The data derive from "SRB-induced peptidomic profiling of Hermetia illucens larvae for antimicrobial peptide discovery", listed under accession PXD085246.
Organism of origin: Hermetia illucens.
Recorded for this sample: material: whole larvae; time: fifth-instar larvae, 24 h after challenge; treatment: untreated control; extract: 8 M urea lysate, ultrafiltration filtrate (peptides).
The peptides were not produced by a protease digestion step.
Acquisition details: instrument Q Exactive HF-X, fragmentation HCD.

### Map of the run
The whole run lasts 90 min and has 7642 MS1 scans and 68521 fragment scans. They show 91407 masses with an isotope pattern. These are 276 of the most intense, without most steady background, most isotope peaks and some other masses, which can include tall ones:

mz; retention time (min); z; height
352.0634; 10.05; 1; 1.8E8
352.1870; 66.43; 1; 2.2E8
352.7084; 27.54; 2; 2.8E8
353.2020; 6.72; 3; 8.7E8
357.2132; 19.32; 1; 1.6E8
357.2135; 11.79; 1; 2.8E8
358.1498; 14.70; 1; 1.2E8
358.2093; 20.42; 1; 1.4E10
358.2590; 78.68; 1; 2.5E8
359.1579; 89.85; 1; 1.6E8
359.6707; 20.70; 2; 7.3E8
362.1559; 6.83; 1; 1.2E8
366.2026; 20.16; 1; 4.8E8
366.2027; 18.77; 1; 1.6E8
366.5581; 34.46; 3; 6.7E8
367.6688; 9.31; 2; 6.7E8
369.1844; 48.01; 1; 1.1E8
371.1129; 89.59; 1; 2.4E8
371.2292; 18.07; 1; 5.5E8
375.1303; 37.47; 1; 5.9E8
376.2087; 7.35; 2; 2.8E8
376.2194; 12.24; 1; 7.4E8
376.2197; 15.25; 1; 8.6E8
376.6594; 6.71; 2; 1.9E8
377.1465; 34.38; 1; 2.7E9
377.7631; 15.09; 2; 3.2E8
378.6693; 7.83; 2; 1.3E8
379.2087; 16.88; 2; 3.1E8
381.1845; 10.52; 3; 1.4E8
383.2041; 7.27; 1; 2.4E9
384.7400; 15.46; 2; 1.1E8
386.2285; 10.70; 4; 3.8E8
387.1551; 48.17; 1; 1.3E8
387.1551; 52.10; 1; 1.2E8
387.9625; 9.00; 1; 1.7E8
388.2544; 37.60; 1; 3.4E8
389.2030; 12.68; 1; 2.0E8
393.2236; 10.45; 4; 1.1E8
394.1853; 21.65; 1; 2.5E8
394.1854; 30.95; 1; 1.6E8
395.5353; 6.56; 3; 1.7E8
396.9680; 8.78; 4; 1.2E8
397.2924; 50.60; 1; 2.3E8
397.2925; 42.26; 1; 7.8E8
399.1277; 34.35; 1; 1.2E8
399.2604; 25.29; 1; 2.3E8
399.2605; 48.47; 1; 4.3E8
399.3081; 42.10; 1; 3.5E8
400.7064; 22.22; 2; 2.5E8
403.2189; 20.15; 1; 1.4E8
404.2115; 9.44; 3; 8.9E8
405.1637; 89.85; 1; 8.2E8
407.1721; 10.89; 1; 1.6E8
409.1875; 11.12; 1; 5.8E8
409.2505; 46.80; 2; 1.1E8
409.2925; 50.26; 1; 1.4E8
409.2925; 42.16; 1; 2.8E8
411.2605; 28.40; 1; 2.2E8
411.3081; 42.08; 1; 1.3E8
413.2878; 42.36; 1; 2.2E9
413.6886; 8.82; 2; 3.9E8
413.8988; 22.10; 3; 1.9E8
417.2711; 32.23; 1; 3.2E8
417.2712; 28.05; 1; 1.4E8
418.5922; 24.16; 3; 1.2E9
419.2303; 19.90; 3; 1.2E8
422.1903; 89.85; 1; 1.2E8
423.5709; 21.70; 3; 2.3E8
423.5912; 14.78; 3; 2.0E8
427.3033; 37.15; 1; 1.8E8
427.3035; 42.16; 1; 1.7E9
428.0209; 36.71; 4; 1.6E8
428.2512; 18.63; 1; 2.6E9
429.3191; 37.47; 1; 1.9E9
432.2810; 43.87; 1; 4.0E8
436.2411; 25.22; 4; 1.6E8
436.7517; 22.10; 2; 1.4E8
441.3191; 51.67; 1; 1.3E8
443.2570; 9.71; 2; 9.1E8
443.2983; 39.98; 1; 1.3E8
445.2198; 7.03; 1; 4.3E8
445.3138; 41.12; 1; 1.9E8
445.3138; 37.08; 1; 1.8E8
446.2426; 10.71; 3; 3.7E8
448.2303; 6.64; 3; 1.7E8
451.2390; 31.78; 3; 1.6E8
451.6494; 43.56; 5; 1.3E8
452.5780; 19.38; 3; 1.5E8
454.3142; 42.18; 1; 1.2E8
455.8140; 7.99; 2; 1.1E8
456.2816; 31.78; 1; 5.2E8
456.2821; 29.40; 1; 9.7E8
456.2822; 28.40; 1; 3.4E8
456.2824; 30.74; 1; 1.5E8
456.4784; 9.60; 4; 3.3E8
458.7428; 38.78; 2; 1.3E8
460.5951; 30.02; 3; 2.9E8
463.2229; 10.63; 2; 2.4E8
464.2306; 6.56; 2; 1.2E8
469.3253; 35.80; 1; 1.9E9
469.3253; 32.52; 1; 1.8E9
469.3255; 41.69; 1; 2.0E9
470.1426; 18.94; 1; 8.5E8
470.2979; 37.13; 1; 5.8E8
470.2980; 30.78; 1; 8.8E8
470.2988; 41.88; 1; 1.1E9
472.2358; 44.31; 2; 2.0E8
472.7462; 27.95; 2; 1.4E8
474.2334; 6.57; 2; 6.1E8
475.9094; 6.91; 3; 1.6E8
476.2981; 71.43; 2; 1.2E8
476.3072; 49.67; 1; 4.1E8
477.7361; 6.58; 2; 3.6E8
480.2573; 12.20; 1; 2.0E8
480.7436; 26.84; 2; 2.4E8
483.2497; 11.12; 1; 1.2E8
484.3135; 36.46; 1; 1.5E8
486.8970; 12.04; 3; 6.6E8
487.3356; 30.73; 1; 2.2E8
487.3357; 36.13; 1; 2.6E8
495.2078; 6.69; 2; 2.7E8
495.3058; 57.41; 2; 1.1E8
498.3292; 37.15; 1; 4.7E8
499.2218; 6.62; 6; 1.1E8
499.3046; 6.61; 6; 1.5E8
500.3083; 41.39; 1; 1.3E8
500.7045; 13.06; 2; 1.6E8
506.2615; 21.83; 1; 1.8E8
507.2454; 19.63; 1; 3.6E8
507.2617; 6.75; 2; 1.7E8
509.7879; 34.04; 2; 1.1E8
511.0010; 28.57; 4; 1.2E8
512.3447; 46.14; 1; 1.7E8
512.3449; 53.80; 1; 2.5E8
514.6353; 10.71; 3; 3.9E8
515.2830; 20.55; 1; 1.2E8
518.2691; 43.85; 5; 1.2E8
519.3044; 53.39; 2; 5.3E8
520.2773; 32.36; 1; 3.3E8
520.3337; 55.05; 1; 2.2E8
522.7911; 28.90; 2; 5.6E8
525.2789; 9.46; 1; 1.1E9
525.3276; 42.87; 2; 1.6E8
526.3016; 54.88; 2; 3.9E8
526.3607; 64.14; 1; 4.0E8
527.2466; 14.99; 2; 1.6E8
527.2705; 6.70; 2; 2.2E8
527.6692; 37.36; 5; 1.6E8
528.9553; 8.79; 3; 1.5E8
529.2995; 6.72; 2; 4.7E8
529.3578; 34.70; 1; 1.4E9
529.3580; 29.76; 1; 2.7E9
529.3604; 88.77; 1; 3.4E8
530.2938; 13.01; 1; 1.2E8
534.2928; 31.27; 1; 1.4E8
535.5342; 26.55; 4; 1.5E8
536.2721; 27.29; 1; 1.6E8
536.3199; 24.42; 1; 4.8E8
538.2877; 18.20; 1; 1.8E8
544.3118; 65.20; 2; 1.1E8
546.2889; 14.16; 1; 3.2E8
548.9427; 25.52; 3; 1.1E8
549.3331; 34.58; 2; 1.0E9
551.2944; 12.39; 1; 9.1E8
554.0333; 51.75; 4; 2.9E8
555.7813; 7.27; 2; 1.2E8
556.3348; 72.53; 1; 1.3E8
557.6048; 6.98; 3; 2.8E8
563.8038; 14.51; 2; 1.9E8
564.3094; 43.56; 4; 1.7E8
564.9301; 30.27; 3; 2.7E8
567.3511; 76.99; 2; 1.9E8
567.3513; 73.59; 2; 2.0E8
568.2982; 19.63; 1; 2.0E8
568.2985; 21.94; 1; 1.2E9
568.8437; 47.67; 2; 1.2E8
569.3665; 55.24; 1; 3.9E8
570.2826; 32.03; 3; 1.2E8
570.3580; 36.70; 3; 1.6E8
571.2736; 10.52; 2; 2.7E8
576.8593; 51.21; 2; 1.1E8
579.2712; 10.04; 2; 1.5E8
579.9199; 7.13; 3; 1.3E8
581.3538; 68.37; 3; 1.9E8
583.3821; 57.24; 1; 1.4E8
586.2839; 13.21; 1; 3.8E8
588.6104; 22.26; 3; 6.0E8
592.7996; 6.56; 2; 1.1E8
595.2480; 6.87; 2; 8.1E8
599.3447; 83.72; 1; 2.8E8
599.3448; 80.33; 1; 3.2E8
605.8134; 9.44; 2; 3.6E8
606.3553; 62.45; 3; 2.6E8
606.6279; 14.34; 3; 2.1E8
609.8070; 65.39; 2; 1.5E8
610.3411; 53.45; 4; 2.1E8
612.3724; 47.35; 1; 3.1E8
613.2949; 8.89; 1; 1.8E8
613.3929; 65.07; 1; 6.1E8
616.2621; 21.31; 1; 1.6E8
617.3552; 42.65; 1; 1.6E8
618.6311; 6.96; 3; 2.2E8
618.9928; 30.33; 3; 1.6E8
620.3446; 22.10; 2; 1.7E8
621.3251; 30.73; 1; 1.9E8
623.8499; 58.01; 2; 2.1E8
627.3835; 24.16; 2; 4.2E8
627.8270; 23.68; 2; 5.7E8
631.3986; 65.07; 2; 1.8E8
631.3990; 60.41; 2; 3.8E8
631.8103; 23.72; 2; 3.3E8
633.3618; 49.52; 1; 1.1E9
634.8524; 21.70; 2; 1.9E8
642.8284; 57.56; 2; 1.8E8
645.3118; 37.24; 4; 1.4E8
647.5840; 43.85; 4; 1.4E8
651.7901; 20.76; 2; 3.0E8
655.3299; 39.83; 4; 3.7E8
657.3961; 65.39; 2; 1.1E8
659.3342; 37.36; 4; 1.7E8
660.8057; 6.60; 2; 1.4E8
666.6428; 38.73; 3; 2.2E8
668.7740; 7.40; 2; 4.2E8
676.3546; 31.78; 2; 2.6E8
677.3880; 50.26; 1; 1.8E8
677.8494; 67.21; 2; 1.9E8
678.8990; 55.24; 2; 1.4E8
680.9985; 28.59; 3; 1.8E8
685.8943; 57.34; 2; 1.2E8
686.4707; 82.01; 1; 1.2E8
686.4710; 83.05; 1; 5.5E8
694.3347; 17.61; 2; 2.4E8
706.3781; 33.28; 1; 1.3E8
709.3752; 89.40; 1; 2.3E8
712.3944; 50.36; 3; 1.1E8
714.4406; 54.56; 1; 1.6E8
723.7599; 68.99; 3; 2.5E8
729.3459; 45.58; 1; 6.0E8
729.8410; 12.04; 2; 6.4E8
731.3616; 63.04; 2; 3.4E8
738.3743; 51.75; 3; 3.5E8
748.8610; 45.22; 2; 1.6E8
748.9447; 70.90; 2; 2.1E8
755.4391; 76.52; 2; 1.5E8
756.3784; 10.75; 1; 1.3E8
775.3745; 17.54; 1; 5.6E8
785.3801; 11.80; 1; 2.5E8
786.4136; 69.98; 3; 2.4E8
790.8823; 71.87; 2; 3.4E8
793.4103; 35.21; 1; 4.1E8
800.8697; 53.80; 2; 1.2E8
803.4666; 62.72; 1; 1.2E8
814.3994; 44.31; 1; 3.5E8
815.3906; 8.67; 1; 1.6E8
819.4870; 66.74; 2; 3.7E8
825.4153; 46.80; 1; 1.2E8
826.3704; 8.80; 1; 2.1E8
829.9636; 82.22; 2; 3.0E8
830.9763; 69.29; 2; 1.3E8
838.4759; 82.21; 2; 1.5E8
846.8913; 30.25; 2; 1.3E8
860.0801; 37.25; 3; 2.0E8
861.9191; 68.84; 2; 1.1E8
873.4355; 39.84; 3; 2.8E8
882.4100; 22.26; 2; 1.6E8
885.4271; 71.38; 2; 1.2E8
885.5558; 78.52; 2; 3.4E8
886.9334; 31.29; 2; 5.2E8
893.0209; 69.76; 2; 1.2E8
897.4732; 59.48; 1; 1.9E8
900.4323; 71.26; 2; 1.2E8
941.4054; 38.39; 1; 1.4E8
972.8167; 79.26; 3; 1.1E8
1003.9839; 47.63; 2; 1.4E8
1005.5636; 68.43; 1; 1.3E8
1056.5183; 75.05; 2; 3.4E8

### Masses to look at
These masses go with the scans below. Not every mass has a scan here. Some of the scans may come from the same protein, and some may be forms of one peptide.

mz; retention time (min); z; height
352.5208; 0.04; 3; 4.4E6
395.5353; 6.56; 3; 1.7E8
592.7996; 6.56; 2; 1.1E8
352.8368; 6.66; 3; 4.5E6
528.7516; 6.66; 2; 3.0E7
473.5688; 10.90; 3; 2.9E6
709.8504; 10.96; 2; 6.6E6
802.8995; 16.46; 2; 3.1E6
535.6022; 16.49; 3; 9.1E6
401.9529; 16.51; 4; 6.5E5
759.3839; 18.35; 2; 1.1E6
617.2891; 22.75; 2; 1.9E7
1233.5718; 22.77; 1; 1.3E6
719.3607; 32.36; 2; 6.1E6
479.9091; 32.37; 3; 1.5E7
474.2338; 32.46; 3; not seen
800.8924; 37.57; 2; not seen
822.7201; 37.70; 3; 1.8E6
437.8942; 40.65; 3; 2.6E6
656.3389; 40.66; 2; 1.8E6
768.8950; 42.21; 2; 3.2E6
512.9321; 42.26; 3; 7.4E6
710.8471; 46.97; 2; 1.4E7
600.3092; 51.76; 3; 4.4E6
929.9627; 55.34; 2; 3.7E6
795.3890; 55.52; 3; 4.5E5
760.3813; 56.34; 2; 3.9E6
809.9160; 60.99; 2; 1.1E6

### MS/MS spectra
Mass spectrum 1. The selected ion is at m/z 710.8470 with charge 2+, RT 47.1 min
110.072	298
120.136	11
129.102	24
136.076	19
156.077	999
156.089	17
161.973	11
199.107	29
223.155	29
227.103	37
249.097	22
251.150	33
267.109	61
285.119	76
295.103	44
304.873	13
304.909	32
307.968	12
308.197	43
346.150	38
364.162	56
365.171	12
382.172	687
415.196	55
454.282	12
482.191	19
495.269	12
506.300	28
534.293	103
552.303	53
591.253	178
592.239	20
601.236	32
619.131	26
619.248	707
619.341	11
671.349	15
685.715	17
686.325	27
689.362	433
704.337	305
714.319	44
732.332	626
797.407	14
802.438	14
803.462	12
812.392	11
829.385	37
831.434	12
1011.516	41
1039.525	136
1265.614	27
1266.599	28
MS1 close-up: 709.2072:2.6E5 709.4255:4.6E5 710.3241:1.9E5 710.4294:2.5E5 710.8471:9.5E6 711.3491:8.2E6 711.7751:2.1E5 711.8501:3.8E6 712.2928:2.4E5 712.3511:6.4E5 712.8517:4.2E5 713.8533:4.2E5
Suggested sequence: [Gln->pyro-Glu]-QPTGDHIPPIPEH (confidence 99%)
Explained peaks: 156.077 = y_1, 285.119 = y_2, 382.172 = y_3, 689.362 = y_6, 482.191 = b_5, 619.248 = b_6, 732.332 = b_7, 829.385 = b_8, 415.196 = b_8++, 1039.525 = b_10, 1265.614 = b_12, 267.109 = y_2-H2O, 364.162 = y_3-H2O, 671.349 = y_6-H2O, 601.236 = b_6-H2O, 714.319 = b_7-H2O, 591.253 = a_6, 704.337 = a_7, 199.107 = int(PT), 223.155 = int(HI-CO), 227.103 = int(PE), 251.150 = int(HI), 308.197 = int(IPP), 534.293 = int(PPIPE), 110.072 = imm. H

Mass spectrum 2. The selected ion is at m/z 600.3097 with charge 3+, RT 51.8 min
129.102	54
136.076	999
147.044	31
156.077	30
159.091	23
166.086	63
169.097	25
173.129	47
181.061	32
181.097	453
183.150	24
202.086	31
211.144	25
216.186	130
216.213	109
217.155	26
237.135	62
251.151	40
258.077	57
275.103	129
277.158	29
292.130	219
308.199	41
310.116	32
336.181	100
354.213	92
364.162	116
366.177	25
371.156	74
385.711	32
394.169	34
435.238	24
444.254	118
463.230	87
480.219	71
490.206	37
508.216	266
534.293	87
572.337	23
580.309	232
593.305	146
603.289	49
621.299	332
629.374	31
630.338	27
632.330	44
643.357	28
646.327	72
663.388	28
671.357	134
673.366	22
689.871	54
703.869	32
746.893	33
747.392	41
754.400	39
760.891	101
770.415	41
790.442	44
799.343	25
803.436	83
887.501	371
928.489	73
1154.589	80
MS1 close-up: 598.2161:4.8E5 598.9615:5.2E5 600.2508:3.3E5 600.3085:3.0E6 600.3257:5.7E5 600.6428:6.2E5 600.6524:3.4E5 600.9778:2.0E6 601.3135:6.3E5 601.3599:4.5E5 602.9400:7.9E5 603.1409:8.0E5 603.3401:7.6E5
Suggested sequence: YQPTGDHIPPIPEHVV (confidence 90%)
Explained peaks: 217.155 = y_2, 354.213 = y_3, 580.309 = y_5, 790.442 = y_7, 887.501 = y_8, 444.254 = y_8++, 754.400 = y_14++, 292.130 = b_2, 799.343 = b_7, 275.103 = b_2-NH3, 308.199 = int(IPP), 310.116 = int(GDH), 364.162 = int(PEH), 366.177 = int(DHI), 371.156 = int(PTGD), 463.230 = int(DHIP), 508.216 = int(PTGDH), 534.293 = int(PPIPE), 621.299 = int(PTGDHI), 671.357 = int(PPIPEH), 673.366 = int(PIPEHV), 136.076 = imm. Y

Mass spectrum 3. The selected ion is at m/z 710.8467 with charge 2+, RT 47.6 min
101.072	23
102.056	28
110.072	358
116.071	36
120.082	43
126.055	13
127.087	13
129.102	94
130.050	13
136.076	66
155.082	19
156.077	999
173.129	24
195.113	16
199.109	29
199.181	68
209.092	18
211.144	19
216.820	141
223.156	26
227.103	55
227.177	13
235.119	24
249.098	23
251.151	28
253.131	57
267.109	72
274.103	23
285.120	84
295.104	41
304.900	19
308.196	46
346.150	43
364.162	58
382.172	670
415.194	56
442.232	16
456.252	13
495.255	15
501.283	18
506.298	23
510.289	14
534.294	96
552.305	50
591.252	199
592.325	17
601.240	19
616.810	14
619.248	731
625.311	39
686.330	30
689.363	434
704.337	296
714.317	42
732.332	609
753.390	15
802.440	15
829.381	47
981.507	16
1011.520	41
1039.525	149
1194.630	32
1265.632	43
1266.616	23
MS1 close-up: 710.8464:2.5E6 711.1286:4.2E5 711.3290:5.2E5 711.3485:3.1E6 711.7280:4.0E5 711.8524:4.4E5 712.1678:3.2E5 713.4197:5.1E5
Same precursor as scan 1. The peaks in common include scan 1's b_7, b_8, b_8++, b_10, y_1, y_2, y_3 and y_6.
Suggested sequence: [Gln->pyro-Glu]-QPTGDHIPPIPEH (confidence 99%)
Explained peaks: 156.077 = y_1, 285.120 = y_2, 382.172 = y_3, 495.255 = y_4, 689.363 = y_6, 802.440 = y_7, 209.092 = b_2, 619.248 = b_6, 732.332 = b_7, 829.381 = b_8, 415.194 = b_8++, 1039.525 = b_10, 267.109 = y_2-H2O, 364.162 = y_3-H2O, 601.240 = b_6-H2O, 714.317 = b_7-H2O, 591.252 = a_6, 704.337 = a_7, 1011.520 = a_10, 195.113 = int(PP), 199.109 = int(PT), 211.144 = int(IP), 223.156 = int(HI-CO), 227.103 = int(PE), 251.151 = int(HI), 274.103 = int(TGD), 308.196 = int(IPP), 534.294 = int(PPIPE), 101.072 = imm. Q, 102.056 = imm. E, 110.072 = imm. H

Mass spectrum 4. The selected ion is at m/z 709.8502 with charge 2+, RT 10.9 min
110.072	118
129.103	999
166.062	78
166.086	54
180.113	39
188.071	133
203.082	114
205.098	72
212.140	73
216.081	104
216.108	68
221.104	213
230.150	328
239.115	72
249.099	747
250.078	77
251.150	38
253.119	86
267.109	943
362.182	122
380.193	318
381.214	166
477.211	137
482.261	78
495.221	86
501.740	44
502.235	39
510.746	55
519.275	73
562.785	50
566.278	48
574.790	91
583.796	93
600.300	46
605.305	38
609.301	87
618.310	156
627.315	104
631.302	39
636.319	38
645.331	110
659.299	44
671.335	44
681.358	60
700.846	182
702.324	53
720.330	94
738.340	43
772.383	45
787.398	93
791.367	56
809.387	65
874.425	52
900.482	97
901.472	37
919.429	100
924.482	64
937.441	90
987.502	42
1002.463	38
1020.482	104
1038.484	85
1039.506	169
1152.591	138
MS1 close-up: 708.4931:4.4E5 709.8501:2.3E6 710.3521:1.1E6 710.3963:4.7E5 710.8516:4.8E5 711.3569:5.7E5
Suggested sequence: EHIDKDAQTKSF (confidence 99%)
Explained peaks: 166.086 = y_1, 253.119 = y_2, 381.214 = y_3, 482.261 = y_4, 681.358 = y_6, 924.482 = y_8, 1039.506 = y_9, 1152.591 = y_10, 645.331 = y_11++, 267.109 = b_2, 380.193 = b_3, 495.221 = b_4, 738.340 = b_6, 809.387 = b_7, 937.441 = b_8, 1038.484 = b_9, 583.796 = b_10++, 627.315 = b_11++, 636.319 = y_11-H2O++, 249.099 = b_2-H2O, 362.182 = b_3-H2O, 477.211 = b_4-H2O, 605.305 = b_5-H2O, 720.330 = b_6-H2O, 791.367 = b_7-H2O, 919.429 = b_8-H2O, 1020.482 = b_9-H2O, 510.746 = b_9-H2O++, 574.790 = b_10-H2O++, 618.310 = b_11-H2O++, 239.115 = a_2, 700.846 = prec-H2O++, 212.140 = int(TK-H2O), 230.150 = int(TK), 251.150 = int(HI), 110.072 = imm. H

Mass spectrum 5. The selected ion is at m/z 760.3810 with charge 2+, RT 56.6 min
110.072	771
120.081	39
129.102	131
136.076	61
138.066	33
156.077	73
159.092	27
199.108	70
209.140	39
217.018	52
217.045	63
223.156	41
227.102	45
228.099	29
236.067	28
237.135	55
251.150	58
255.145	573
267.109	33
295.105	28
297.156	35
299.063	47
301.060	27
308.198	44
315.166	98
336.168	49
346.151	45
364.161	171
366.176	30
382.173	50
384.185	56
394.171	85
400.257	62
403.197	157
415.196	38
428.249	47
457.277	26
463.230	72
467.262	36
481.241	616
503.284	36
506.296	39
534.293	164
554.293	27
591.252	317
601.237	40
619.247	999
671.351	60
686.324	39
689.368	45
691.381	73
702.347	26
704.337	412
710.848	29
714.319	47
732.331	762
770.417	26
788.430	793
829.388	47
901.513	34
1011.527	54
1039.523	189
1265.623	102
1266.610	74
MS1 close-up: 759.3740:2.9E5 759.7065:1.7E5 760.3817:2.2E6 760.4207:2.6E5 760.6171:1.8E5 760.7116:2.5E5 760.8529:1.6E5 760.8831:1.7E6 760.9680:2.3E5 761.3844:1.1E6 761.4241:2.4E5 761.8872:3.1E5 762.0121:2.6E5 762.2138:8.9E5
Against scan 1, the neutral mass is about 99.07 Da heavier. Shared peaks include that scan's b_6, b_7, b_8, b_8++, b_10 and b_12. Shifted by that mass: that scan's y_1 to 255.145 (y_2 here), y_2 to 384.185 (y_3 here), y_3 to 481.241 (y_4 here), y_6 to 788.430 (y_7 here).
Suggested sequence: [Gln->pyro-Glu]-QPTGDHIPPIPEHV (confidence 90%)
Explained peaks: 255.145 = y_2, 384.185 = y_3, 481.241 = y_4, 691.381 = y_6, 788.430 = y_7, 901.513 = y_8, 619.247 = b_6, 732.331 = b_7, 829.388 = b_8, 415.196 = b_8++, 1039.523 = b_10, 1265.623 = b_12, 237.135 = y_2-H2O, 366.176 = y_3-H2O, 463.230 = y_4-H2O, 770.417 = y_7-H2O, 601.237 = b_6-H2O, 714.319 = b_7-H2O, 591.252 = a_6, 704.337 = a_7, 1011.527 = a_10, 199.108 = int(PT), 223.156 = int(HI-CO), 227.102 = int(PE), 251.150 = int(HI), 267.109 = int(EH), 308.198 = int(IPP), 346.151 = int(PEH-H2O), 364.161 = int(PEH), 534.293 = int(PPIPE), 671.351 = int(PPIPEH), 110.072 = imm. H

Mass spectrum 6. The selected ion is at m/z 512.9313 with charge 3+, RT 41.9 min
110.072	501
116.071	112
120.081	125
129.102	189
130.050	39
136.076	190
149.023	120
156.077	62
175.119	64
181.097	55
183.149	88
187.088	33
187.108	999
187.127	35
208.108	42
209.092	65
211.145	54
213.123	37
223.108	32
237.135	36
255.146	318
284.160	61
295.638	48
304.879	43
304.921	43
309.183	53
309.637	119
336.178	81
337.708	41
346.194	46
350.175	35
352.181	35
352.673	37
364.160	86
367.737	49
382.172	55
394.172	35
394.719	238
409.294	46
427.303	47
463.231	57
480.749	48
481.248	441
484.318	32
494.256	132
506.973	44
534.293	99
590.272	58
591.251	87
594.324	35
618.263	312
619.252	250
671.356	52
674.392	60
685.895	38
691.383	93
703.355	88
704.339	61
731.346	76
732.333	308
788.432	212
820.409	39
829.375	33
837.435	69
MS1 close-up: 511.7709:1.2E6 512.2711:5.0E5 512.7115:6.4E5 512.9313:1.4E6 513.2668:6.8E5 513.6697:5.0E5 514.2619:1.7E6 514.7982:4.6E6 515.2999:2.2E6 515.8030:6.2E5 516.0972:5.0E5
Relative to scan 5, the neutral mass is about 17.02 Da heavier. Shared peaks include that scan's y_2, y_4, y_6 and y_7.
Suggested sequence: QPTGDHIPPIPEHV (confidence 90%)
Explained peaks: 255.146 = y_2, 481.248 = y_4, 594.324 = y_5, 691.383 = y_6, 346.194 = y_6++, 788.432 = y_7, 394.719 = y_7++, 237.135 = y_2-H2O, 463.231 = y_4-H2O, 208.108 = b_2-H2O, 209.092 = b_2-NH3, 618.263 = b_6-H2O, 619.252 = b_6-NH3, 309.637 = b_6-H2O++, 731.346 = b_7-H2O, 732.333 = b_7-NH3, 829.375 = b_8-NH3, 183.149 = int(IP-CO), 211.145 = int(IP), 364.160 = int(PEH), 534.293 = int(PPIPE), 671.356 = int(PPIPEH), 110.072 = imm. H

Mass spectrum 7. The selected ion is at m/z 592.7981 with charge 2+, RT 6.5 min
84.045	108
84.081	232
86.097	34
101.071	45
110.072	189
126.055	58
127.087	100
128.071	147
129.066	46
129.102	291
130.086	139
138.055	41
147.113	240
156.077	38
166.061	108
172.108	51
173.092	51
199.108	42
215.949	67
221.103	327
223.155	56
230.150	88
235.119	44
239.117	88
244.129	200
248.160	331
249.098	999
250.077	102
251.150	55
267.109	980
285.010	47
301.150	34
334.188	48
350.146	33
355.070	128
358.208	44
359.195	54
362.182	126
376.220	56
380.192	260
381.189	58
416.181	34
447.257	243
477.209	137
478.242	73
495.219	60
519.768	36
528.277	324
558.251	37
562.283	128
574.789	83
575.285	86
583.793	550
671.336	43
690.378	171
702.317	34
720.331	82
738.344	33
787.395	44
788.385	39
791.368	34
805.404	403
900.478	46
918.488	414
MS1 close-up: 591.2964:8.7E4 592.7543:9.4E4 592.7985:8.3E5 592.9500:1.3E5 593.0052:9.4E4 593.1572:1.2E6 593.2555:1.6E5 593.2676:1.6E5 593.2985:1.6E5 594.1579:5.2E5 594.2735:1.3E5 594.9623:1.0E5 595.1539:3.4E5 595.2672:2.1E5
Against scan 4, this peptide measures about 234.10 Da lighter. Recurring here: that scan's b_2, b_3, b_4 and b_6. Moved by the same mass: scan 4's y_3 to 147.113 (y_1 here), y_4 to 248.160 (y_2 here), y_6 to 447.257 (y_4 here), y_8 to 690.378 (y_6 here), y_9 to 805.404 (y_7 here).
Suggested sequence: EHIDKDAQTK (confidence 99%)
Explained peaks: 147.113 = y_1, 248.160 = y_2, 376.220 = y_3, 447.257 = y_4, 562.283 = y_5, 690.378 = y_6, 805.404 = y_7, 918.488 = y_8, 528.277 = y_9++, 267.109 = b_2, 380.192 = b_3, 495.219 = b_4, 738.344 = b_6, 129.102 = y_1-H2O, 130.086 = y_1-NH3, 230.150 = y_2-H2O, 358.208 = y_3-H2O, 359.195 = y_3-NH3, 787.395 = y_7-H2O, 788.385 = y_7-NH3, 900.478 = y_8-H2O, 519.768 = y_9-NH3++, 249.098 = b_2-H2O, 362.182 = b_3-H2O, 477.209 = b_4-H2O, 720.331 = b_6-H2O, 791.368 = b_7-H2O, 239.117 = a_2, 583.793 = prec-H2O++, 223.155 = int(HI-CO), 244.129 = int(DK), 251.150 = int(HI), 301.150 = int(AQT), 416.181 = int(DAQT), 84.045 = imm. E-H2O, 84.081 = imm. K-NH3, 86.097 = imm. L/I, 101.071 = imm. Q, 110.072 = imm. H

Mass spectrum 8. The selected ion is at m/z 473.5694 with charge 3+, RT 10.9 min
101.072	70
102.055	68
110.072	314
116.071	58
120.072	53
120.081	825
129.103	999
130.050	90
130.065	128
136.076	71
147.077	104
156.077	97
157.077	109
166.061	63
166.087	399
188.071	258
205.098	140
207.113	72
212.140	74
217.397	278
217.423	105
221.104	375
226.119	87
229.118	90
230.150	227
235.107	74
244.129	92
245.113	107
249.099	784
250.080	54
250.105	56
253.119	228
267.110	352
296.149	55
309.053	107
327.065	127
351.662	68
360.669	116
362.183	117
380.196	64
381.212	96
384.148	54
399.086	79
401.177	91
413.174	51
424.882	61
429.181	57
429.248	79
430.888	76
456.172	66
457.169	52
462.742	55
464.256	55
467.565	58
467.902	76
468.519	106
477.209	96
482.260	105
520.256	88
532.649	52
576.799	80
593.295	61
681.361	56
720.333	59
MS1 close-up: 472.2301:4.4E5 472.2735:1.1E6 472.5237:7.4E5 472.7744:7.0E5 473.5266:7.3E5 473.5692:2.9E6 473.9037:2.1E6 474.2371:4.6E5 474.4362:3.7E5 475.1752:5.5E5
Same neutral mass as scan 4, at another charge and at about the same time. Shared peaks include that scan's b_2, b_3, y_1, y_2, y_3, y_4 and y_6.
Suggested sequence: EHIDKDAQTKSF (confidence 99%)
Explained peaks: 166.087 = y_1, 253.119 = y_2, 381.212 = y_3, 482.260 = y_4, 681.361 = y_6, 462.742 = y_8++, 520.256 = y_9++, 576.799 = y_10++, 267.110 = b_2, 380.196 = b_3, 235.107 = y_2-H2O, 464.256 = y_4-H2O, 593.295 = y_5-NH3, 249.099 = b_2-H2O, 362.183 = b_3-H2O, 477.209 = b_4-H2O, 720.333 = b_6-H2O, 360.669 = b_6-H2O++, 102.055 = a_1, 467.565 = prec-H2O+++, 212.140 = int(TK-H2O), 229.118 = int(ID), 230.150 = int(TK), 244.129 = int(DK), 429.248 = int(AQTK), 101.072 = imm. Q, 110.072 = imm. H, 120.081 = imm. F, 467.902 = prec-H2O+++ isotope

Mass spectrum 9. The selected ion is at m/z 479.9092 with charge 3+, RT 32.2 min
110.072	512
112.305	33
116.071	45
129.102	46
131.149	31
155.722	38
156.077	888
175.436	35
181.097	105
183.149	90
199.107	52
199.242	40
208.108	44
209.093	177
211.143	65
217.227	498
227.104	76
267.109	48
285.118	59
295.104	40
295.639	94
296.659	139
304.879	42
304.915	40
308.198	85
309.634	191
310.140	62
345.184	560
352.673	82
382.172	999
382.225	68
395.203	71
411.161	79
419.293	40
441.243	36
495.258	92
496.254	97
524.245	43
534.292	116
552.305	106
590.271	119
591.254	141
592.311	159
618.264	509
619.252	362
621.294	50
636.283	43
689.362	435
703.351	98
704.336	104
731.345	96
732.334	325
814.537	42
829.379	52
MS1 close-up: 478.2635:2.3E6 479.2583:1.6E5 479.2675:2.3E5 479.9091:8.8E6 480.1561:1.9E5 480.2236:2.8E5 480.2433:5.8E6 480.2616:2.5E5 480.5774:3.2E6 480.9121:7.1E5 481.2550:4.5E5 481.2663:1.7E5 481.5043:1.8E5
Relative to scan 1, the neutral mass is about 17.03 Da heavier. The peaks in common include that scan's y_1, y_2, y_3 and y_6. Shifted by that mass: that scan's b_6 to 636.283.
Suggested sequence: QPTGDHIPPIPEH (confidence 99%)
Explained peaks: 156.077 = y_1, 285.118 = y_2, 382.172 = y_3, 495.258 = y_4, 592.311 = y_5, 296.659 = y_5++, 689.362 = y_6, 345.184 = y_6++, 636.283 = b_6, 267.109 = y_2-H2O, 208.108 = b_2-H2O, 209.093 = b_2-NH3, 310.140 = b_3-NH3, 618.264 = b_6-H2O, 619.252 = b_6-NH3, 309.634 = b_6-H2O++, 731.345 = b_7-H2O, 732.334 = b_7-NH3, 829.379 = b_8-NH3, 181.097 = int(PT-H2O), 183.149 = int(IP-CO), 199.107 = int(PT), 211.143 = int(IP), 227.104 = int(PE), 308.198 = int(IPP), 411.161 = int(TGDH), 534.292 = int(PPIPE), 110.072 = imm. H

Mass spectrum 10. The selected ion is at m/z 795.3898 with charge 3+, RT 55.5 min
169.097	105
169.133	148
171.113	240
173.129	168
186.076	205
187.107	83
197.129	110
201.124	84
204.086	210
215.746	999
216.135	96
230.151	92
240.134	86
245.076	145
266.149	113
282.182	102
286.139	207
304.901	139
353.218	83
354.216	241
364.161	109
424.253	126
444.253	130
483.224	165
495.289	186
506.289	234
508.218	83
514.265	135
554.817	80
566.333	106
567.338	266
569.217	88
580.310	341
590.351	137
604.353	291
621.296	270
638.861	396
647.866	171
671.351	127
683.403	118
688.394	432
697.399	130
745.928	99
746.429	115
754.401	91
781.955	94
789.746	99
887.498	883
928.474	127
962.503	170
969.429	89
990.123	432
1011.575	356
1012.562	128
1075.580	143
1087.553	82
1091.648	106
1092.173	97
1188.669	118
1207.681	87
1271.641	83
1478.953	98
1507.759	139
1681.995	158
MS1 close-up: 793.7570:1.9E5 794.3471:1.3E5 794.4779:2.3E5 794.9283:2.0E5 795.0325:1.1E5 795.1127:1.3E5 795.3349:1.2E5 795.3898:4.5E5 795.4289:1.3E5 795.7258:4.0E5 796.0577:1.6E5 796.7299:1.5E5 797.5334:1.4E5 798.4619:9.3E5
Against scan 2, this peptide measures about 585.24 Da heavier. Shared peaks include that scan's y_3, y_5, y_8, y_8++ and y_14++.
Suggested sequence: VADENGYQPTGDHIPPIPEHVV (confidence 90%)
Explained peaks: 354.216 = y_3, 580.310 = y_5, 887.498 = y_8, 444.253 = y_8++, 754.401 = y_14++, 928.474 = y_17++, 171.113 = b_2, 286.139 = b_3, 569.217 = b_6-NH3, 364.161 = int(PEH), 508.218 = int(PTGDH), 621.296 = int(PTGDHI), 671.351 = int(PPIPEH)

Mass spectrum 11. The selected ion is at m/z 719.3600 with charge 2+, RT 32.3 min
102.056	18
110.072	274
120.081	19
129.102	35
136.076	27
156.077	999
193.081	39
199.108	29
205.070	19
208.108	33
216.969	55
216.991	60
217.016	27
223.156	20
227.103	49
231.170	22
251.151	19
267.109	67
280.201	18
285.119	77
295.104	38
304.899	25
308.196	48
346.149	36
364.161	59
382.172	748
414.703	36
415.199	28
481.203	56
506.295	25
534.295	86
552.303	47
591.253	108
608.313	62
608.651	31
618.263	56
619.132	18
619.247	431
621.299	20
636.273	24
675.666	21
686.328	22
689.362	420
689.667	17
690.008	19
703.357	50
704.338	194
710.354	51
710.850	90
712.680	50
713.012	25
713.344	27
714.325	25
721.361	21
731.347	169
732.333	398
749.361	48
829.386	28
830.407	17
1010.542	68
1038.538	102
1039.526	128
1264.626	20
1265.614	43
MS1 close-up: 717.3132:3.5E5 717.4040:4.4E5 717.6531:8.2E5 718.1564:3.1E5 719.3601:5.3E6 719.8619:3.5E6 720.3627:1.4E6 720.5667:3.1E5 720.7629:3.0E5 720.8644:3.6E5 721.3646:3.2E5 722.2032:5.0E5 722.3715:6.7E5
The same neutral mass as scan 9, in a different charge state and at about the same time. Recurring here: scan 9's b_6, y_1, y_2, y_3 and y_6.
Suggested sequence: QPTGDHIPPIPEH (confidence 90%)
Explained peaks: 156.077 = y_1, 285.119 = y_2, 382.172 = y_3, 689.362 = y_6, 636.273 = b_6, 749.361 = b_7, 267.109 = y_2-H2O, 364.161 = y_3-H2O, 208.108 = b_2-H2O, 481.203 = b_5-H2O, 618.263 = b_6-H2O, 619.247 = b_6-NH3, 731.347 = b_7-H2O, 732.333 = b_7-NH3, 829.386 = b_8-NH3, 414.703 = b_8-H2O++, 415.199 = b_8-NH3++, 1038.538 = b_10-H2O, 1039.526 = b_10-NH3, 1264.626 = b_12-H2O, 1265.614 = b_12-NH3, 721.361 = a_7, 710.354 = prec-H2O++, 710.850 = prec-NH3++, 199.108 = int(PT), 223.156 = int(HI-CO), 227.103 = int(PE), 251.151 = int(HI), 308.196 = int(IPP), 534.295 = int(PPIPE), 621.299 = int(PTGDHI), 102.056 = imm. E, 110.072 = imm. H

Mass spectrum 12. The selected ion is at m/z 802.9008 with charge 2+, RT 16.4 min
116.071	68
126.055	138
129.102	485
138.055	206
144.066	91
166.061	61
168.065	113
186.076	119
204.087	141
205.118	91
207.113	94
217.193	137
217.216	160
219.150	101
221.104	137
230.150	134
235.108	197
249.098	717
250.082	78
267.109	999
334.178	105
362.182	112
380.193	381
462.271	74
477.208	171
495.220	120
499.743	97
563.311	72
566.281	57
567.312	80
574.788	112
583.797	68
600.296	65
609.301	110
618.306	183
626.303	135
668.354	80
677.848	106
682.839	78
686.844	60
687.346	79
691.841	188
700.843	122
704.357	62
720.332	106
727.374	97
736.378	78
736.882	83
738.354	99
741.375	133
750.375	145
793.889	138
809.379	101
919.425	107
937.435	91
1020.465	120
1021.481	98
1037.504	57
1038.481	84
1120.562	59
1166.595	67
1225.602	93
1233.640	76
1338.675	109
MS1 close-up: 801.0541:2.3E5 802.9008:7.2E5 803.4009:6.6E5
Against scan 8, the neutral mass is about 186.10 Da heavier. The peaks in common include that scan's b_2 and b_3. Shifted by that mass: scan 8's y_3 to 567.312 (y_5 here), y_4 to 668.354 (y_6 here).
Suggested sequence: EHIDKDAQTKSFVS (confidence 99%)
Explained peaks: 205.118 = y_2, 567.312 = y_5, 668.354 = y_6, 1225.602 = y_11, 1338.675 = y_12, 267.109 = b_2, 380.193 = b_3, 495.220 = b_4, 809.379 = b_7, 937.435 = b_8, 1038.481 = b_9, 1166.595 = b_10, 583.797 = b_10++, 700.843 = b_12++, 750.375 = b_13++, 334.178 = y_3-H2O, 249.098 = b_2-H2O, 362.182 = b_3-H2O, 477.208 = b_4-H2O, 720.332 = b_6-H2O, 919.425 = b_8-H2O, 1020.465 = b_9-H2O, 574.788 = b_10-H2O++, 618.306 = b_11-H2O++, 691.841 = b_12-H2O++, 741.375 = b_13-H2O++, 793.889 = prec-H2O++, 207.113 = int(SF-CO), 230.150 = int(TK), 235.108 = int(SF), 462.271 = int(KSFV)

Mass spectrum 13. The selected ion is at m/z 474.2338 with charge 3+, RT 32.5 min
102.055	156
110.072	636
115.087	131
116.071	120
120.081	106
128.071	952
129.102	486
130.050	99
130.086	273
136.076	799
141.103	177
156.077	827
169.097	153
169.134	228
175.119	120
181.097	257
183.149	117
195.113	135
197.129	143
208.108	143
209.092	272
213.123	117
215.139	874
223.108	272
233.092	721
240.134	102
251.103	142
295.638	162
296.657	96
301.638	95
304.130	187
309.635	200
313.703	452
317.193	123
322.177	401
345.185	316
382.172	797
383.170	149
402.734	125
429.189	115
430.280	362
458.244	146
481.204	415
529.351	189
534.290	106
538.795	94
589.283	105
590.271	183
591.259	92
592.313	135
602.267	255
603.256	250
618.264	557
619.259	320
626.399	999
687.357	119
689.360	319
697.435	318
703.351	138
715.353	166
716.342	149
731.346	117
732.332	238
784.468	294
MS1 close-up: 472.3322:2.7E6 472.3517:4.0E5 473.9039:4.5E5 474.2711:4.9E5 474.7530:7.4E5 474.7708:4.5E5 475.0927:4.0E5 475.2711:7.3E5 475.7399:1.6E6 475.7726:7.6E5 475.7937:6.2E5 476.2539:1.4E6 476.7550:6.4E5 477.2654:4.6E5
Same neutral mass as scan 1, at another charge, but 15 min earlier. Recurring here: scan 1's b_7, y_1, y_3 and y_6.
Suggested sequence: [Gln->pyro-Glu]-QPTGDHIPPIPEH (confidence 99%)
Explained peaks: 156.077 = y_1, 382.172 = y_3, 592.313 = y_5, 296.657 = y_5++, 689.360 = y_6, 345.185 = y_6++, 209.092 = b_2, 732.332 = b_7, 181.097 = a_2, 534.290 = int(PPIPE), 102.055 = imm. E, 110.072 = imm. H

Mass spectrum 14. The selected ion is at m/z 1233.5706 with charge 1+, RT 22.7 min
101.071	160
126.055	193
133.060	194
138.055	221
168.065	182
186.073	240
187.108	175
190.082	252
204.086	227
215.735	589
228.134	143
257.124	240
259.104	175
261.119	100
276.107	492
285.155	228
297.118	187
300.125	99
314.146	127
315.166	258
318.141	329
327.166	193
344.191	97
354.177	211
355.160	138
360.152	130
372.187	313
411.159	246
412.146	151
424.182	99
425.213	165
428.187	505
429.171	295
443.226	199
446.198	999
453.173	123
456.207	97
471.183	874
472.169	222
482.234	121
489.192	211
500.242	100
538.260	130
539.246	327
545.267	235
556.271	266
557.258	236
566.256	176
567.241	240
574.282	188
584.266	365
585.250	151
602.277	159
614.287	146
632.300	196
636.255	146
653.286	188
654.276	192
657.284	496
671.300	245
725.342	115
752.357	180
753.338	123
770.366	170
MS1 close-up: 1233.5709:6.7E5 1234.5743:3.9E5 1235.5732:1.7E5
Suggested sequence: ETSNGISVQGAGN (confidence 99%)
Explained peaks: 133.060 = y_1, 190.082 = y_2, 261.119 = y_3, 318.141 = y_4, 446.198 = y_5, 545.267 = y_6, 632.300 = y_7, 489.192 = b_5, 602.277 = b_6, 614.287 = y_7-H2O, 584.266 = b_6-H2O, 585.250 = b_6-NH3, 671.300 = b_7-H2O, 770.366 = b_8-H2O, 574.282 = a_6, 257.124 = int(QGA), 259.104 = int(SNG), 285.155 = int(NGI), 314.146 = int(QGAG), 315.166 = int(SVQ), 360.152 = int(TSNG), 372.187 = int(SNGI), 101.071 = imm. Q

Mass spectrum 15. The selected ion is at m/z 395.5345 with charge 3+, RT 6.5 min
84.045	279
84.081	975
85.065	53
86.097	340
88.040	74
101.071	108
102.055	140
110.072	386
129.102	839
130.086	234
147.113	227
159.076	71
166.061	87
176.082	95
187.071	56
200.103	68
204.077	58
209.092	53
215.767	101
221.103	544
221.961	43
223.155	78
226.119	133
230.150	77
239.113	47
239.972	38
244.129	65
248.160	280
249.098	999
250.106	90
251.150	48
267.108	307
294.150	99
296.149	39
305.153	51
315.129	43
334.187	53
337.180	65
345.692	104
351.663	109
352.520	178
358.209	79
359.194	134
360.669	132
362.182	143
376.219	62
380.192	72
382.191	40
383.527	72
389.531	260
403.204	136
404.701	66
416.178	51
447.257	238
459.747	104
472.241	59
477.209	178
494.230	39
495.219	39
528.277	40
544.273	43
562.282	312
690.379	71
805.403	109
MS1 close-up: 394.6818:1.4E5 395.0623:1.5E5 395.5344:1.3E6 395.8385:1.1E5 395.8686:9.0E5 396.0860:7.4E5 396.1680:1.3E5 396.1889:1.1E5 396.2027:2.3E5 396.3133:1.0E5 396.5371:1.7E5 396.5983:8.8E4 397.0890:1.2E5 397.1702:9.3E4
Same neutral mass as scan 7, in a different charge state and at about the same time. The peaks in common include scan 7's y_1, y_2, y_3, y_4, y_5, y_6, y_7 and y_9++.
Suggested sequence: EHIDKDAQTK (confidence 99%)
Explained peaks: 147.113 = y_1, 248.160 = y_2, 376.219 = y_3, 447.257 = y_4, 562.282 = y_5, 690.379 = y_6, 345.692 = y_6++, 805.403 = y_7, 403.204 = y_7++, 459.747 = y_8++, 528.277 = y_9++, 352.520 = y_9+++, 267.108 = b_2, 380.192 = b_3, 495.219 = b_4, 129.102 = y_1-H2O, 130.086 = y_1-NH3, 230.150 = y_2-H2O, 358.209 = y_3-H2O, 359.194 = y_3-NH3, 544.273 = y_5-H2O, 337.180 = y_6-NH3++, 249.098 = b_2-H2O, 362.182 = b_3-H2O, 477.209 = b_4-H2O, 360.669 = b_6-H2O++, 102.055 = a_1, 239.113 = a_2, 389.531 = prec-H2O+++, 159.076 = int(DA-CO), 187.071 = int(DA), 200.103 = int(AQ), 223.155 = int(HI-CO), 244.129 = int(DK), 251.150 = int(HI), 315.129 = int(DAQ), 416.178 = int(DAQT), 472.241 = int(IDKD), 84.045 = imm. E-H2O, 84.081 = imm. K-NH3, 86.097 = imm. L/I, 88.040 = imm. D, 101.071 = imm. Q, 110.072 = imm. H

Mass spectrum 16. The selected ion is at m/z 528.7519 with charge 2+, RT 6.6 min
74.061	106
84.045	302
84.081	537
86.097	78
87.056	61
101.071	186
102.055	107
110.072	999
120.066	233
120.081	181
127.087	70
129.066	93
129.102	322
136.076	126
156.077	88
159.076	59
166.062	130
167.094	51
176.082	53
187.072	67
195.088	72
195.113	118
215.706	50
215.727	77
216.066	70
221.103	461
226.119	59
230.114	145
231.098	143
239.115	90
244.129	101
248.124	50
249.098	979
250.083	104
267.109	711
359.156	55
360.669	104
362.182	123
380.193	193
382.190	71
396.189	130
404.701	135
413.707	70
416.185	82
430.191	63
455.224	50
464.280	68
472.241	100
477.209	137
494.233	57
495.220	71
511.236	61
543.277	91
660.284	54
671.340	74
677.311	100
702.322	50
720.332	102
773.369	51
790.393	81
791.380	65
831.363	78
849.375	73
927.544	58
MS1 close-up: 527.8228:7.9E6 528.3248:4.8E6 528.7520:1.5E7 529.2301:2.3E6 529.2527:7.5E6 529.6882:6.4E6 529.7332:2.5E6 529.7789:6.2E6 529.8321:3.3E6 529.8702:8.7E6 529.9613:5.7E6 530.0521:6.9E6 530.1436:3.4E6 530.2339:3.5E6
Against scan 7, the neutral mass is about 128.09 Da lighter. Recurring here: that scan's b_2, b_3 and b_4. Shifted by that mass: scan 7's y_2 to 120.066 (y_1 here), y_3 to 248.124 (y_2 here), y_7 to 677.311 (y_6 here), y_8 to 790.393 (y_7 here).
Suggested sequence: EHIDKDAQT (confidence 99%)
Explained peaks: 120.066 = y_1, 248.124 = y_2, 677.311 = y_6, 790.393 = y_7, 267.109 = b_2, 380.193 = b_3, 495.220 = b_4, 230.114 = y_2-H2O, 231.098 = y_2-NH3, 660.284 = y_6-NH3, 773.369 = y_7-NH3, 455.224 = y_8-H2O++, 249.098 = b_2-H2O, 362.182 = b_3-H2O, 477.209 = b_4-H2O, 720.332 = b_6-H2O, 360.669 = b_6-H2O++, 396.189 = b_7-H2O++, 102.055 = a_1, 239.115 = a_2, 159.076 = int(DA-CO), 187.072 = int(DA), 244.129 = int(DK), 359.156 = int(DKD), 430.191 = int(DKDA), 472.241 = int(IDKD), 74.061 = imm. T, 84.045 = imm. E-H2O, 84.081 = imm. K-NH3, 86.097 = imm. L/I, 101.071 = imm. Q, 110.072 = imm. H

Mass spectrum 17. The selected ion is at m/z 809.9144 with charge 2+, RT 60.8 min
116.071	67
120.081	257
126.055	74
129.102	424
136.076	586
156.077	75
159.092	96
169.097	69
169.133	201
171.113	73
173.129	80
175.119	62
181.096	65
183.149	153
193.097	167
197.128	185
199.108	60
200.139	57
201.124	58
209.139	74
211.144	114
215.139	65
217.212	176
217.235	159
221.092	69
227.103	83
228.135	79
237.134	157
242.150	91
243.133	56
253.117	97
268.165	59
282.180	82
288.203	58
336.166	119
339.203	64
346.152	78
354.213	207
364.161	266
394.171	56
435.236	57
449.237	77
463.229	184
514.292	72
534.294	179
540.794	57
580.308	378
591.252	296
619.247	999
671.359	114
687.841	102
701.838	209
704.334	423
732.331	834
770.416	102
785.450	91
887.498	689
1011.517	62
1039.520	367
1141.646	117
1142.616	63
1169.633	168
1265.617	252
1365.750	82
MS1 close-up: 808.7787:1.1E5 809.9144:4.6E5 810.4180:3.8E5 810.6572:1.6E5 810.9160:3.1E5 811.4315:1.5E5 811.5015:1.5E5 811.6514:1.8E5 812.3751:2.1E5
Against scan 5, the neutral mass is about 99.07 Da heavier. Shared peaks include that scan's b_6, b_7, b_10 and b_12. Moved by the same mass: that scan's y_2 to 354.213 (y_3 here), y_4 to 580.308 (y_5 here), y_7 to 887.498 (y_8 here).
Suggested sequence: [Gln->pyro-Glu]-QPTGDHIPPIPEHVV (confidence 90%)
Explained peaks: 354.213 = y_3, 580.308 = y_5, 887.498 = y_8, 619.247 = b_6, 732.331 = b_7, 1039.520 = b_10, 1265.617 = b_12, 701.838 = b_13++, 181.096 = a_2, 591.252 = a_6, 704.334 = a_7, 346.152 = int(PEH-H2O), 364.161 = int(PEH), 463.229 = int(DHIP), 534.294 = int(PPIPE)

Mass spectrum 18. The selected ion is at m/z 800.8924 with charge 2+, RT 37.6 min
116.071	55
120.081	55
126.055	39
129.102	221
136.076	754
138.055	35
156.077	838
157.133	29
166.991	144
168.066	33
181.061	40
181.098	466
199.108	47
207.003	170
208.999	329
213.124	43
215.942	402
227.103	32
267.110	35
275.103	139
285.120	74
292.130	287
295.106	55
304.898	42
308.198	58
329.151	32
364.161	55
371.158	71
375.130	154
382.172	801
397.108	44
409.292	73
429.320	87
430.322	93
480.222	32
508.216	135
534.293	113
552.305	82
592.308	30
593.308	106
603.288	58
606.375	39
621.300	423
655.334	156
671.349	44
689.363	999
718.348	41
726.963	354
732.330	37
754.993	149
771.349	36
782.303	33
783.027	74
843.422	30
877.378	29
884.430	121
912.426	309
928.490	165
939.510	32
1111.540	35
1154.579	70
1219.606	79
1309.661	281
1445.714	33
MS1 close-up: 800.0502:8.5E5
Against scan 9, the neutral mass is about 163.06 Da heavier. The peaks in common include that scan's y_1, y_2, y_3, y_5 and y_6.
Suggested sequence: YQPTGDHIPPIPEH (confidence 99%)
Explained peaks: 156.077 = y_1, 285.120 = y_2, 382.172 = y_3, 592.308 = y_5, 689.363 = y_6, 939.510 = y_8, 1111.540 = y_10, 1309.661 = y_12, 655.334 = y_12++, 292.130 = b_2, 912.426 = b_8, 1219.606 = b_11, 1445.714 = b_13, 267.110 = y_2-H2O, 364.161 = y_3-H2O, 671.349 = y_6-H2O, 275.103 = b_2-NH3, 782.303 = b_7-NH3, 884.430 = a_8, 181.098 = int(PT-H2O), 199.108 = int(PT), 227.103 = int(PE), 308.198 = int(IPP), 371.158 = int(PTGD), 508.216 = int(PTGDH), 534.293 = int(PPIPE), 621.300 = int(PTGDHI), 136.076 = imm. Y

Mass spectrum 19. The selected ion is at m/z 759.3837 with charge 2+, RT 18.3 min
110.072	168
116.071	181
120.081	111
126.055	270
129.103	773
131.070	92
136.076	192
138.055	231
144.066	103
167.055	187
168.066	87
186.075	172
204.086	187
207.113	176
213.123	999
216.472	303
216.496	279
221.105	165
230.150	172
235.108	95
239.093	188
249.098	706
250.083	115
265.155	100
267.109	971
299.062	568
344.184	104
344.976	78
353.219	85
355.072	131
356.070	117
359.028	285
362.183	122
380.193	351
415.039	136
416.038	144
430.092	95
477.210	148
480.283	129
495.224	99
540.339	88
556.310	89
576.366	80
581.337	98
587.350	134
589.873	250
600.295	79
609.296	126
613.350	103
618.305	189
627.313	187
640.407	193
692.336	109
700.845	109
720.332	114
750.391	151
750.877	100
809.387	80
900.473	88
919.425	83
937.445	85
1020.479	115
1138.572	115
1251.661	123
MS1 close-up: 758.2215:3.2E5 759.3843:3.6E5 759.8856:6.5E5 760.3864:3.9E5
Relative to scan 12, the neutral mass is about 87.03 Da lighter. The peaks in common include that scan's b_2, b_3, b_4, b_7, b_8 and b_12++. Shifted by that mass: that scan's y_5 to 480.283 (y_4 here), y_11 to 1138.572 (y_10 here), y_12 to 1251.661 (y_11 here).
Suggested sequence: EHIDKDAQTKSFV (confidence 99%)
Explained peaks: 265.155 = y_2, 480.283 = y_4, 581.337 = y_5, 1138.572 = y_10, 1251.661 = y_11, 267.109 = b_2, 380.193 = b_3, 495.224 = b_4, 809.387 = b_7, 937.445 = b_8, 627.313 = b_11++, 700.845 = b_12++, 249.098 = b_2-H2O, 362.183 = b_3-H2O, 477.210 = b_4-H2O, 720.332 = b_6-H2O, 919.425 = b_8-H2O, 1020.479 = b_9-H2O, 618.305 = b_11-H2O++, 692.336 = b_12-NH3++, 750.391 = prec-H2O++, 750.877 = prec-NH3++, 110.072 = imm. H, 120.081 = imm. F

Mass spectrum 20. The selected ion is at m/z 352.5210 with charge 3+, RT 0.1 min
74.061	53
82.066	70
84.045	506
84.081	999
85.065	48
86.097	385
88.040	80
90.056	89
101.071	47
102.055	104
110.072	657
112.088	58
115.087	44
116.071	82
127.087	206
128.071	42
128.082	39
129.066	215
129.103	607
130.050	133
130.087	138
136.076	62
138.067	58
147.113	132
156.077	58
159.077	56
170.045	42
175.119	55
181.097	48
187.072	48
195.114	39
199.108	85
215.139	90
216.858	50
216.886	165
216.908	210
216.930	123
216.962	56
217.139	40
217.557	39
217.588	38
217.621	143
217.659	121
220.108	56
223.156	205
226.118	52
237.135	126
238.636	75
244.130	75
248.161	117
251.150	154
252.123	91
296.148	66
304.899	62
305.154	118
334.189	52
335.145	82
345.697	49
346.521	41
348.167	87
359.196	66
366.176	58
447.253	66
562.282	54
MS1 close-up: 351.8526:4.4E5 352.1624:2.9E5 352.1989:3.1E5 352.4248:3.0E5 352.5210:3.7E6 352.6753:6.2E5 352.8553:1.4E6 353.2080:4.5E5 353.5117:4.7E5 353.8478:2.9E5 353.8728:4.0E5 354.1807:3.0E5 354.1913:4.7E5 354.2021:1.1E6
Compared with scan 7, the neutral mass is about 129.04 Da lighter. Shared peaks include that scan's y_1, y_2, y_4 and y_5. Shifted by that mass: scan 7's b_3 to 251.150 (b_2 here), b_4 to 366.176 (b_3 here).
Suggested sequence: HIDKDAQTK (confidence 99%)
Explained peaks: 147.113 = y_1, 74.061 = y_1++, 248.161 = y_2, 447.253 = y_4, 562.282 = y_5, 345.697 = y_6++, 251.150 = b_2, 366.176 = b_3, 305.154 = b_5++, 129.103 = y_1-H2O, 130.087 = y_1-NH3, 116.071 = y_2-NH3++, 359.196 = y_3-NH3, 348.167 = b_3-H2O, 238.636 = b_4-H2O++, 296.148 = b_5-H2O++, 223.156 = a_2, 346.521 = prec-H2O+++, 84.045 = imm. Q-NH3, 84.081 = imm. K-NH3, 86.097 = imm. L/I, 88.040 = imm. D, 101.071 = imm. Q, 110.072 = imm. H

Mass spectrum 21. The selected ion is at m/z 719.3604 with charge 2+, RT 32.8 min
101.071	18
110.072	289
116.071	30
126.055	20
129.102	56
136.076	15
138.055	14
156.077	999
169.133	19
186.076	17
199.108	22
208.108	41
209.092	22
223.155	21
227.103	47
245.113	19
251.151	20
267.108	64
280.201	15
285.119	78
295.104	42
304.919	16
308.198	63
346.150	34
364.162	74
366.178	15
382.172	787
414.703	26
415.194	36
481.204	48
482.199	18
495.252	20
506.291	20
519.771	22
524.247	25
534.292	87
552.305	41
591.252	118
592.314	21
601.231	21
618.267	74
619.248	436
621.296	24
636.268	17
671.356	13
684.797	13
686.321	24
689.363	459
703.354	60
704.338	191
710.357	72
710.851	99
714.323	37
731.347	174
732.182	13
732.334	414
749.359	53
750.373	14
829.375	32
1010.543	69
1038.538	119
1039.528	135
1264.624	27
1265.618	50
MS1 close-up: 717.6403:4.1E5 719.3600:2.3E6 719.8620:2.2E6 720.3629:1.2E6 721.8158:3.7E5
Same neutral mass as scan 9, at another charge. Recurring here: that scan's b_6, y_1, y_2, y_3, y_4, y_5 and y_6.
Suggested sequence: QPTGDHIPPIPEH (confidence 99%)
Explained peaks: 156.077 = y_1, 285.119 = y_2, 382.172 = y_3, 495.252 = y_4, 592.314 = y_5, 689.363 = y_6, 636.268 = b_6, 749.359 = b_7, 267.108 = y_2-H2O, 364.162 = y_3-H2O, 671.356 = y_6-H2O, 208.108 = b_2-H2O, 209.092 = b_2-NH3, 366.178 = b_4-H2O, 481.204 = b_5-H2O, 618.267 = b_6-H2O, 619.248 = b_6-NH3, 731.347 = b_7-H2O, 732.334 = b_7-NH3, 414.703 = b_8-H2O++, 415.194 = b_8-NH3++, 1038.538 = b_10-H2O, 1039.528 = b_10-NH3, 519.771 = b_10-H2O++, 1264.624 = b_12-H2O, 1265.618 = b_12-NH3, 101.071 = a_1, 710.357 = prec-H2O++, 710.851 = prec-NH3++, 199.108 = int(PT), 223.155 = int(HI-CO), 227.103 = int(PE), 251.151 = int(HI), 308.198 = int(IPP), 534.292 = int(PPIPE), 621.296 = int(PTGDHI), 110.072 = imm. H

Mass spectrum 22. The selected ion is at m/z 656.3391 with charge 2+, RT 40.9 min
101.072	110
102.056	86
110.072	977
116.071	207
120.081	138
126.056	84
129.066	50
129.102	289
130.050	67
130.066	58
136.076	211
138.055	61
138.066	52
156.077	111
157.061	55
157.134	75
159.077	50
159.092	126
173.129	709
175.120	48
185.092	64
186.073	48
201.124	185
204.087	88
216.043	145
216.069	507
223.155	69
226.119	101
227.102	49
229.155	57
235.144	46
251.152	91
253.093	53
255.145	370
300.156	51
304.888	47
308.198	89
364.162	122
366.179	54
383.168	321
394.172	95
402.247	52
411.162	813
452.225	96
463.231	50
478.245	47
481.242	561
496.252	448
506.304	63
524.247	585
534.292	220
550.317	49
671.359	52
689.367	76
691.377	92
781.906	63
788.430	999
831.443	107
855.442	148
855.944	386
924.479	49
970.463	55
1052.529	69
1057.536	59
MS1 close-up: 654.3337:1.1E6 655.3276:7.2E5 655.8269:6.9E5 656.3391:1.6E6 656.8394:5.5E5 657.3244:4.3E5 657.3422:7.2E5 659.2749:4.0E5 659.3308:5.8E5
Relative to scan 6, the neutral mass is about 225.11 Da lighter. Shared peaks include scan 6's y_2, y_4, y_6 and y_7.
Suggested sequence: TGDHIPPIPEHV (confidence 99%)
Explained peaks: 255.145 = y_2, 481.242 = y_4, 691.377 = y_6, 788.430 = y_7, 159.077 = b_2, 411.162 = b_4, 524.247 = b_5, 831.443 = b_8, 1057.536 = b_10, 366.179 = y_3-H2O, 463.231 = y_4-H2O, 383.168 = a_4, 496.252 = a_5, 223.155 = int(HI-CO), 227.102 = int(PE), 251.152 = int(HI), 253.093 = int(DH), 308.198 = int(IPP), 364.162 = int(PEH), 534.292 = int(PPIPE), 102.056 = imm. E, 110.072 = imm. H

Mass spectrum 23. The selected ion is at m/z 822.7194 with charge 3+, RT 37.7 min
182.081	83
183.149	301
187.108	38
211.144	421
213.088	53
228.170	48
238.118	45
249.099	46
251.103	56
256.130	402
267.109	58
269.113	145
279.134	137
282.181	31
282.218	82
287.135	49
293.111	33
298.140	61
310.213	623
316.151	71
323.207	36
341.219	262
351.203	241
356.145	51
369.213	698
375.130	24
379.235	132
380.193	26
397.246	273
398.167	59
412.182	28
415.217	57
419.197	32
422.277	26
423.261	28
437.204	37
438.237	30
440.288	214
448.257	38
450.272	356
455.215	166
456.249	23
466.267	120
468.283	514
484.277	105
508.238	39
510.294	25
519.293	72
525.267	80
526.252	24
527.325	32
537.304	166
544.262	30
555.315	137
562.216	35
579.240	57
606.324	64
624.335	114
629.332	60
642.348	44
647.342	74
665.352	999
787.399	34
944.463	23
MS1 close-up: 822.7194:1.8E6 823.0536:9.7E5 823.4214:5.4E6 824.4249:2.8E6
Suggested sequence: EHIDKDAQTKSFVSDVSPDGQY (confidence 60%) or none of these (confidence 40%)
Explained peaks: 182.081 = y_1, 579.240 = y_5, 267.109 = b_2, 380.193 = b_3, 944.463 = b_17++, 293.111 = y_2-NH3, 562.216 = y_5-NH3, 249.099 = b_2-H2O

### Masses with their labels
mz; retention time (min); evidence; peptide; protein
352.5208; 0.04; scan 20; HIDKDAQTK; Uncharacterized protein (A0A7R8UL02)
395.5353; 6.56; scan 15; EHIDKDAQTK; Uncharacterized protein (A0A7R8UL02)
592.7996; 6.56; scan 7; EHIDKDAQTK; Uncharacterized protein (A0A7R8UL02)
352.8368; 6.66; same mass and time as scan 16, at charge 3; EHIDKDAQT; Uncharacterized protein (A0A7R8UL02)
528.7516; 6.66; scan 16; EHIDKDAQT; Uncharacterized protein (A0A7R8UL02)
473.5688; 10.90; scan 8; EHIDKDAQTKSF; Uncharacterized protein (A0A7R8UL02)
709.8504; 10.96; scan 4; EHIDKDAQTKSF; Uncharacterized protein (A0A7R8UL02)
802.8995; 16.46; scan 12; EHIDKDAQTKSFVS; Uncharacterized protein (A0A7R8UL02)
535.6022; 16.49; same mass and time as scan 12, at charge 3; EHIDKDAQTKSFVS; Uncharacterized protein (A0A7R8UL02)
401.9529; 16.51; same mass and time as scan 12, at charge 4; EHIDKDAQTKSFVS; Uncharacterized protein (A0A7R8UL02)
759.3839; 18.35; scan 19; EHIDKDAQTKSFV; Uncharacterized protein (A0A7R8UL02)
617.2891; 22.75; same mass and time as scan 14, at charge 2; ETSNGISVQGAGN; Uncharacterized protein (A0A7R8UL02)
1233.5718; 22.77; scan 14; ETSNGISVQGAGN; Uncharacterized protein (A0A7R8UL02)
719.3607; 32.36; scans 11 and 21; QPTGDHIPPIPEH; Uncharacterized protein (A0A7R8UL02)
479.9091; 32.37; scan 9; QPTGDHIPPIPEH; Uncharacterized protein (A0A7R8UL02)
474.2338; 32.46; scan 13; [Gln->pyro-Glu]-QPTGDHIPPIPEH; Uncharacterized protein (A0A7R8UL02)
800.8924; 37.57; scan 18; YQPTGDHIPPIPEH; Uncharacterized protein (A0A7R8UL02)
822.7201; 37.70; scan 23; EHIDKDAQTKSFVSDVSPDGQY (uncertain); Uncharacterized protein (A0A7R8UL02), if the peptide is right
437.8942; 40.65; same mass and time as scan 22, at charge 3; TGDHIPPIPEHV; Uncharacterized protein (A0A7R8UL02)
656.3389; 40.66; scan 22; TGDHIPPIPEHV; Uncharacterized protein (A0A7R8UL02)
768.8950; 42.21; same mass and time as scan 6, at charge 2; QPTGDHIPPIPEHV; Uncharacterized protein (A0A7R8UL02)
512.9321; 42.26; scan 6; QPTGDHIPPIPEHV; Uncharacterized protein (A0A7R8UL02)
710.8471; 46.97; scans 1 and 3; [Gln->pyro-Glu]-QPTGDHIPPIPEH; Uncharacterized protein (A0A7R8UL02)
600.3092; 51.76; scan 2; YQPTGDHIPPIPEHVV; Uncharacterized protein (A0A7R8UL02)
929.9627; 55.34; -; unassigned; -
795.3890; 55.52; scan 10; VADENGYQPTGDHIPPIPEHVV; Uncharacterized protein (A0A7R8UL02)
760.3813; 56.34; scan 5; [Gln->pyro-Glu]-QPTGDHIPPIPEHV; Uncharacterized protein (A0A7R8UL02)
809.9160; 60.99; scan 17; [Gln->pyro-Glu]-QPTGDHIPPIPEHVV; Uncharacterized protein (A0A7R8UL02)

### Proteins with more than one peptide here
- Scans 1, 2, 3, 4, 5, 6, 7, 8, 9, 10, 11, 12, 13, 14, 15, 16, 17, 18, 19, 20, 21 and 22: 14 peptides of Uncharacterized protein (HERILL_LOCUS5469, A0A7R8UL02). These scans cover residues 17-30, 43-55 and 78-99 of its 117 residues. Scan 23 may belong here too.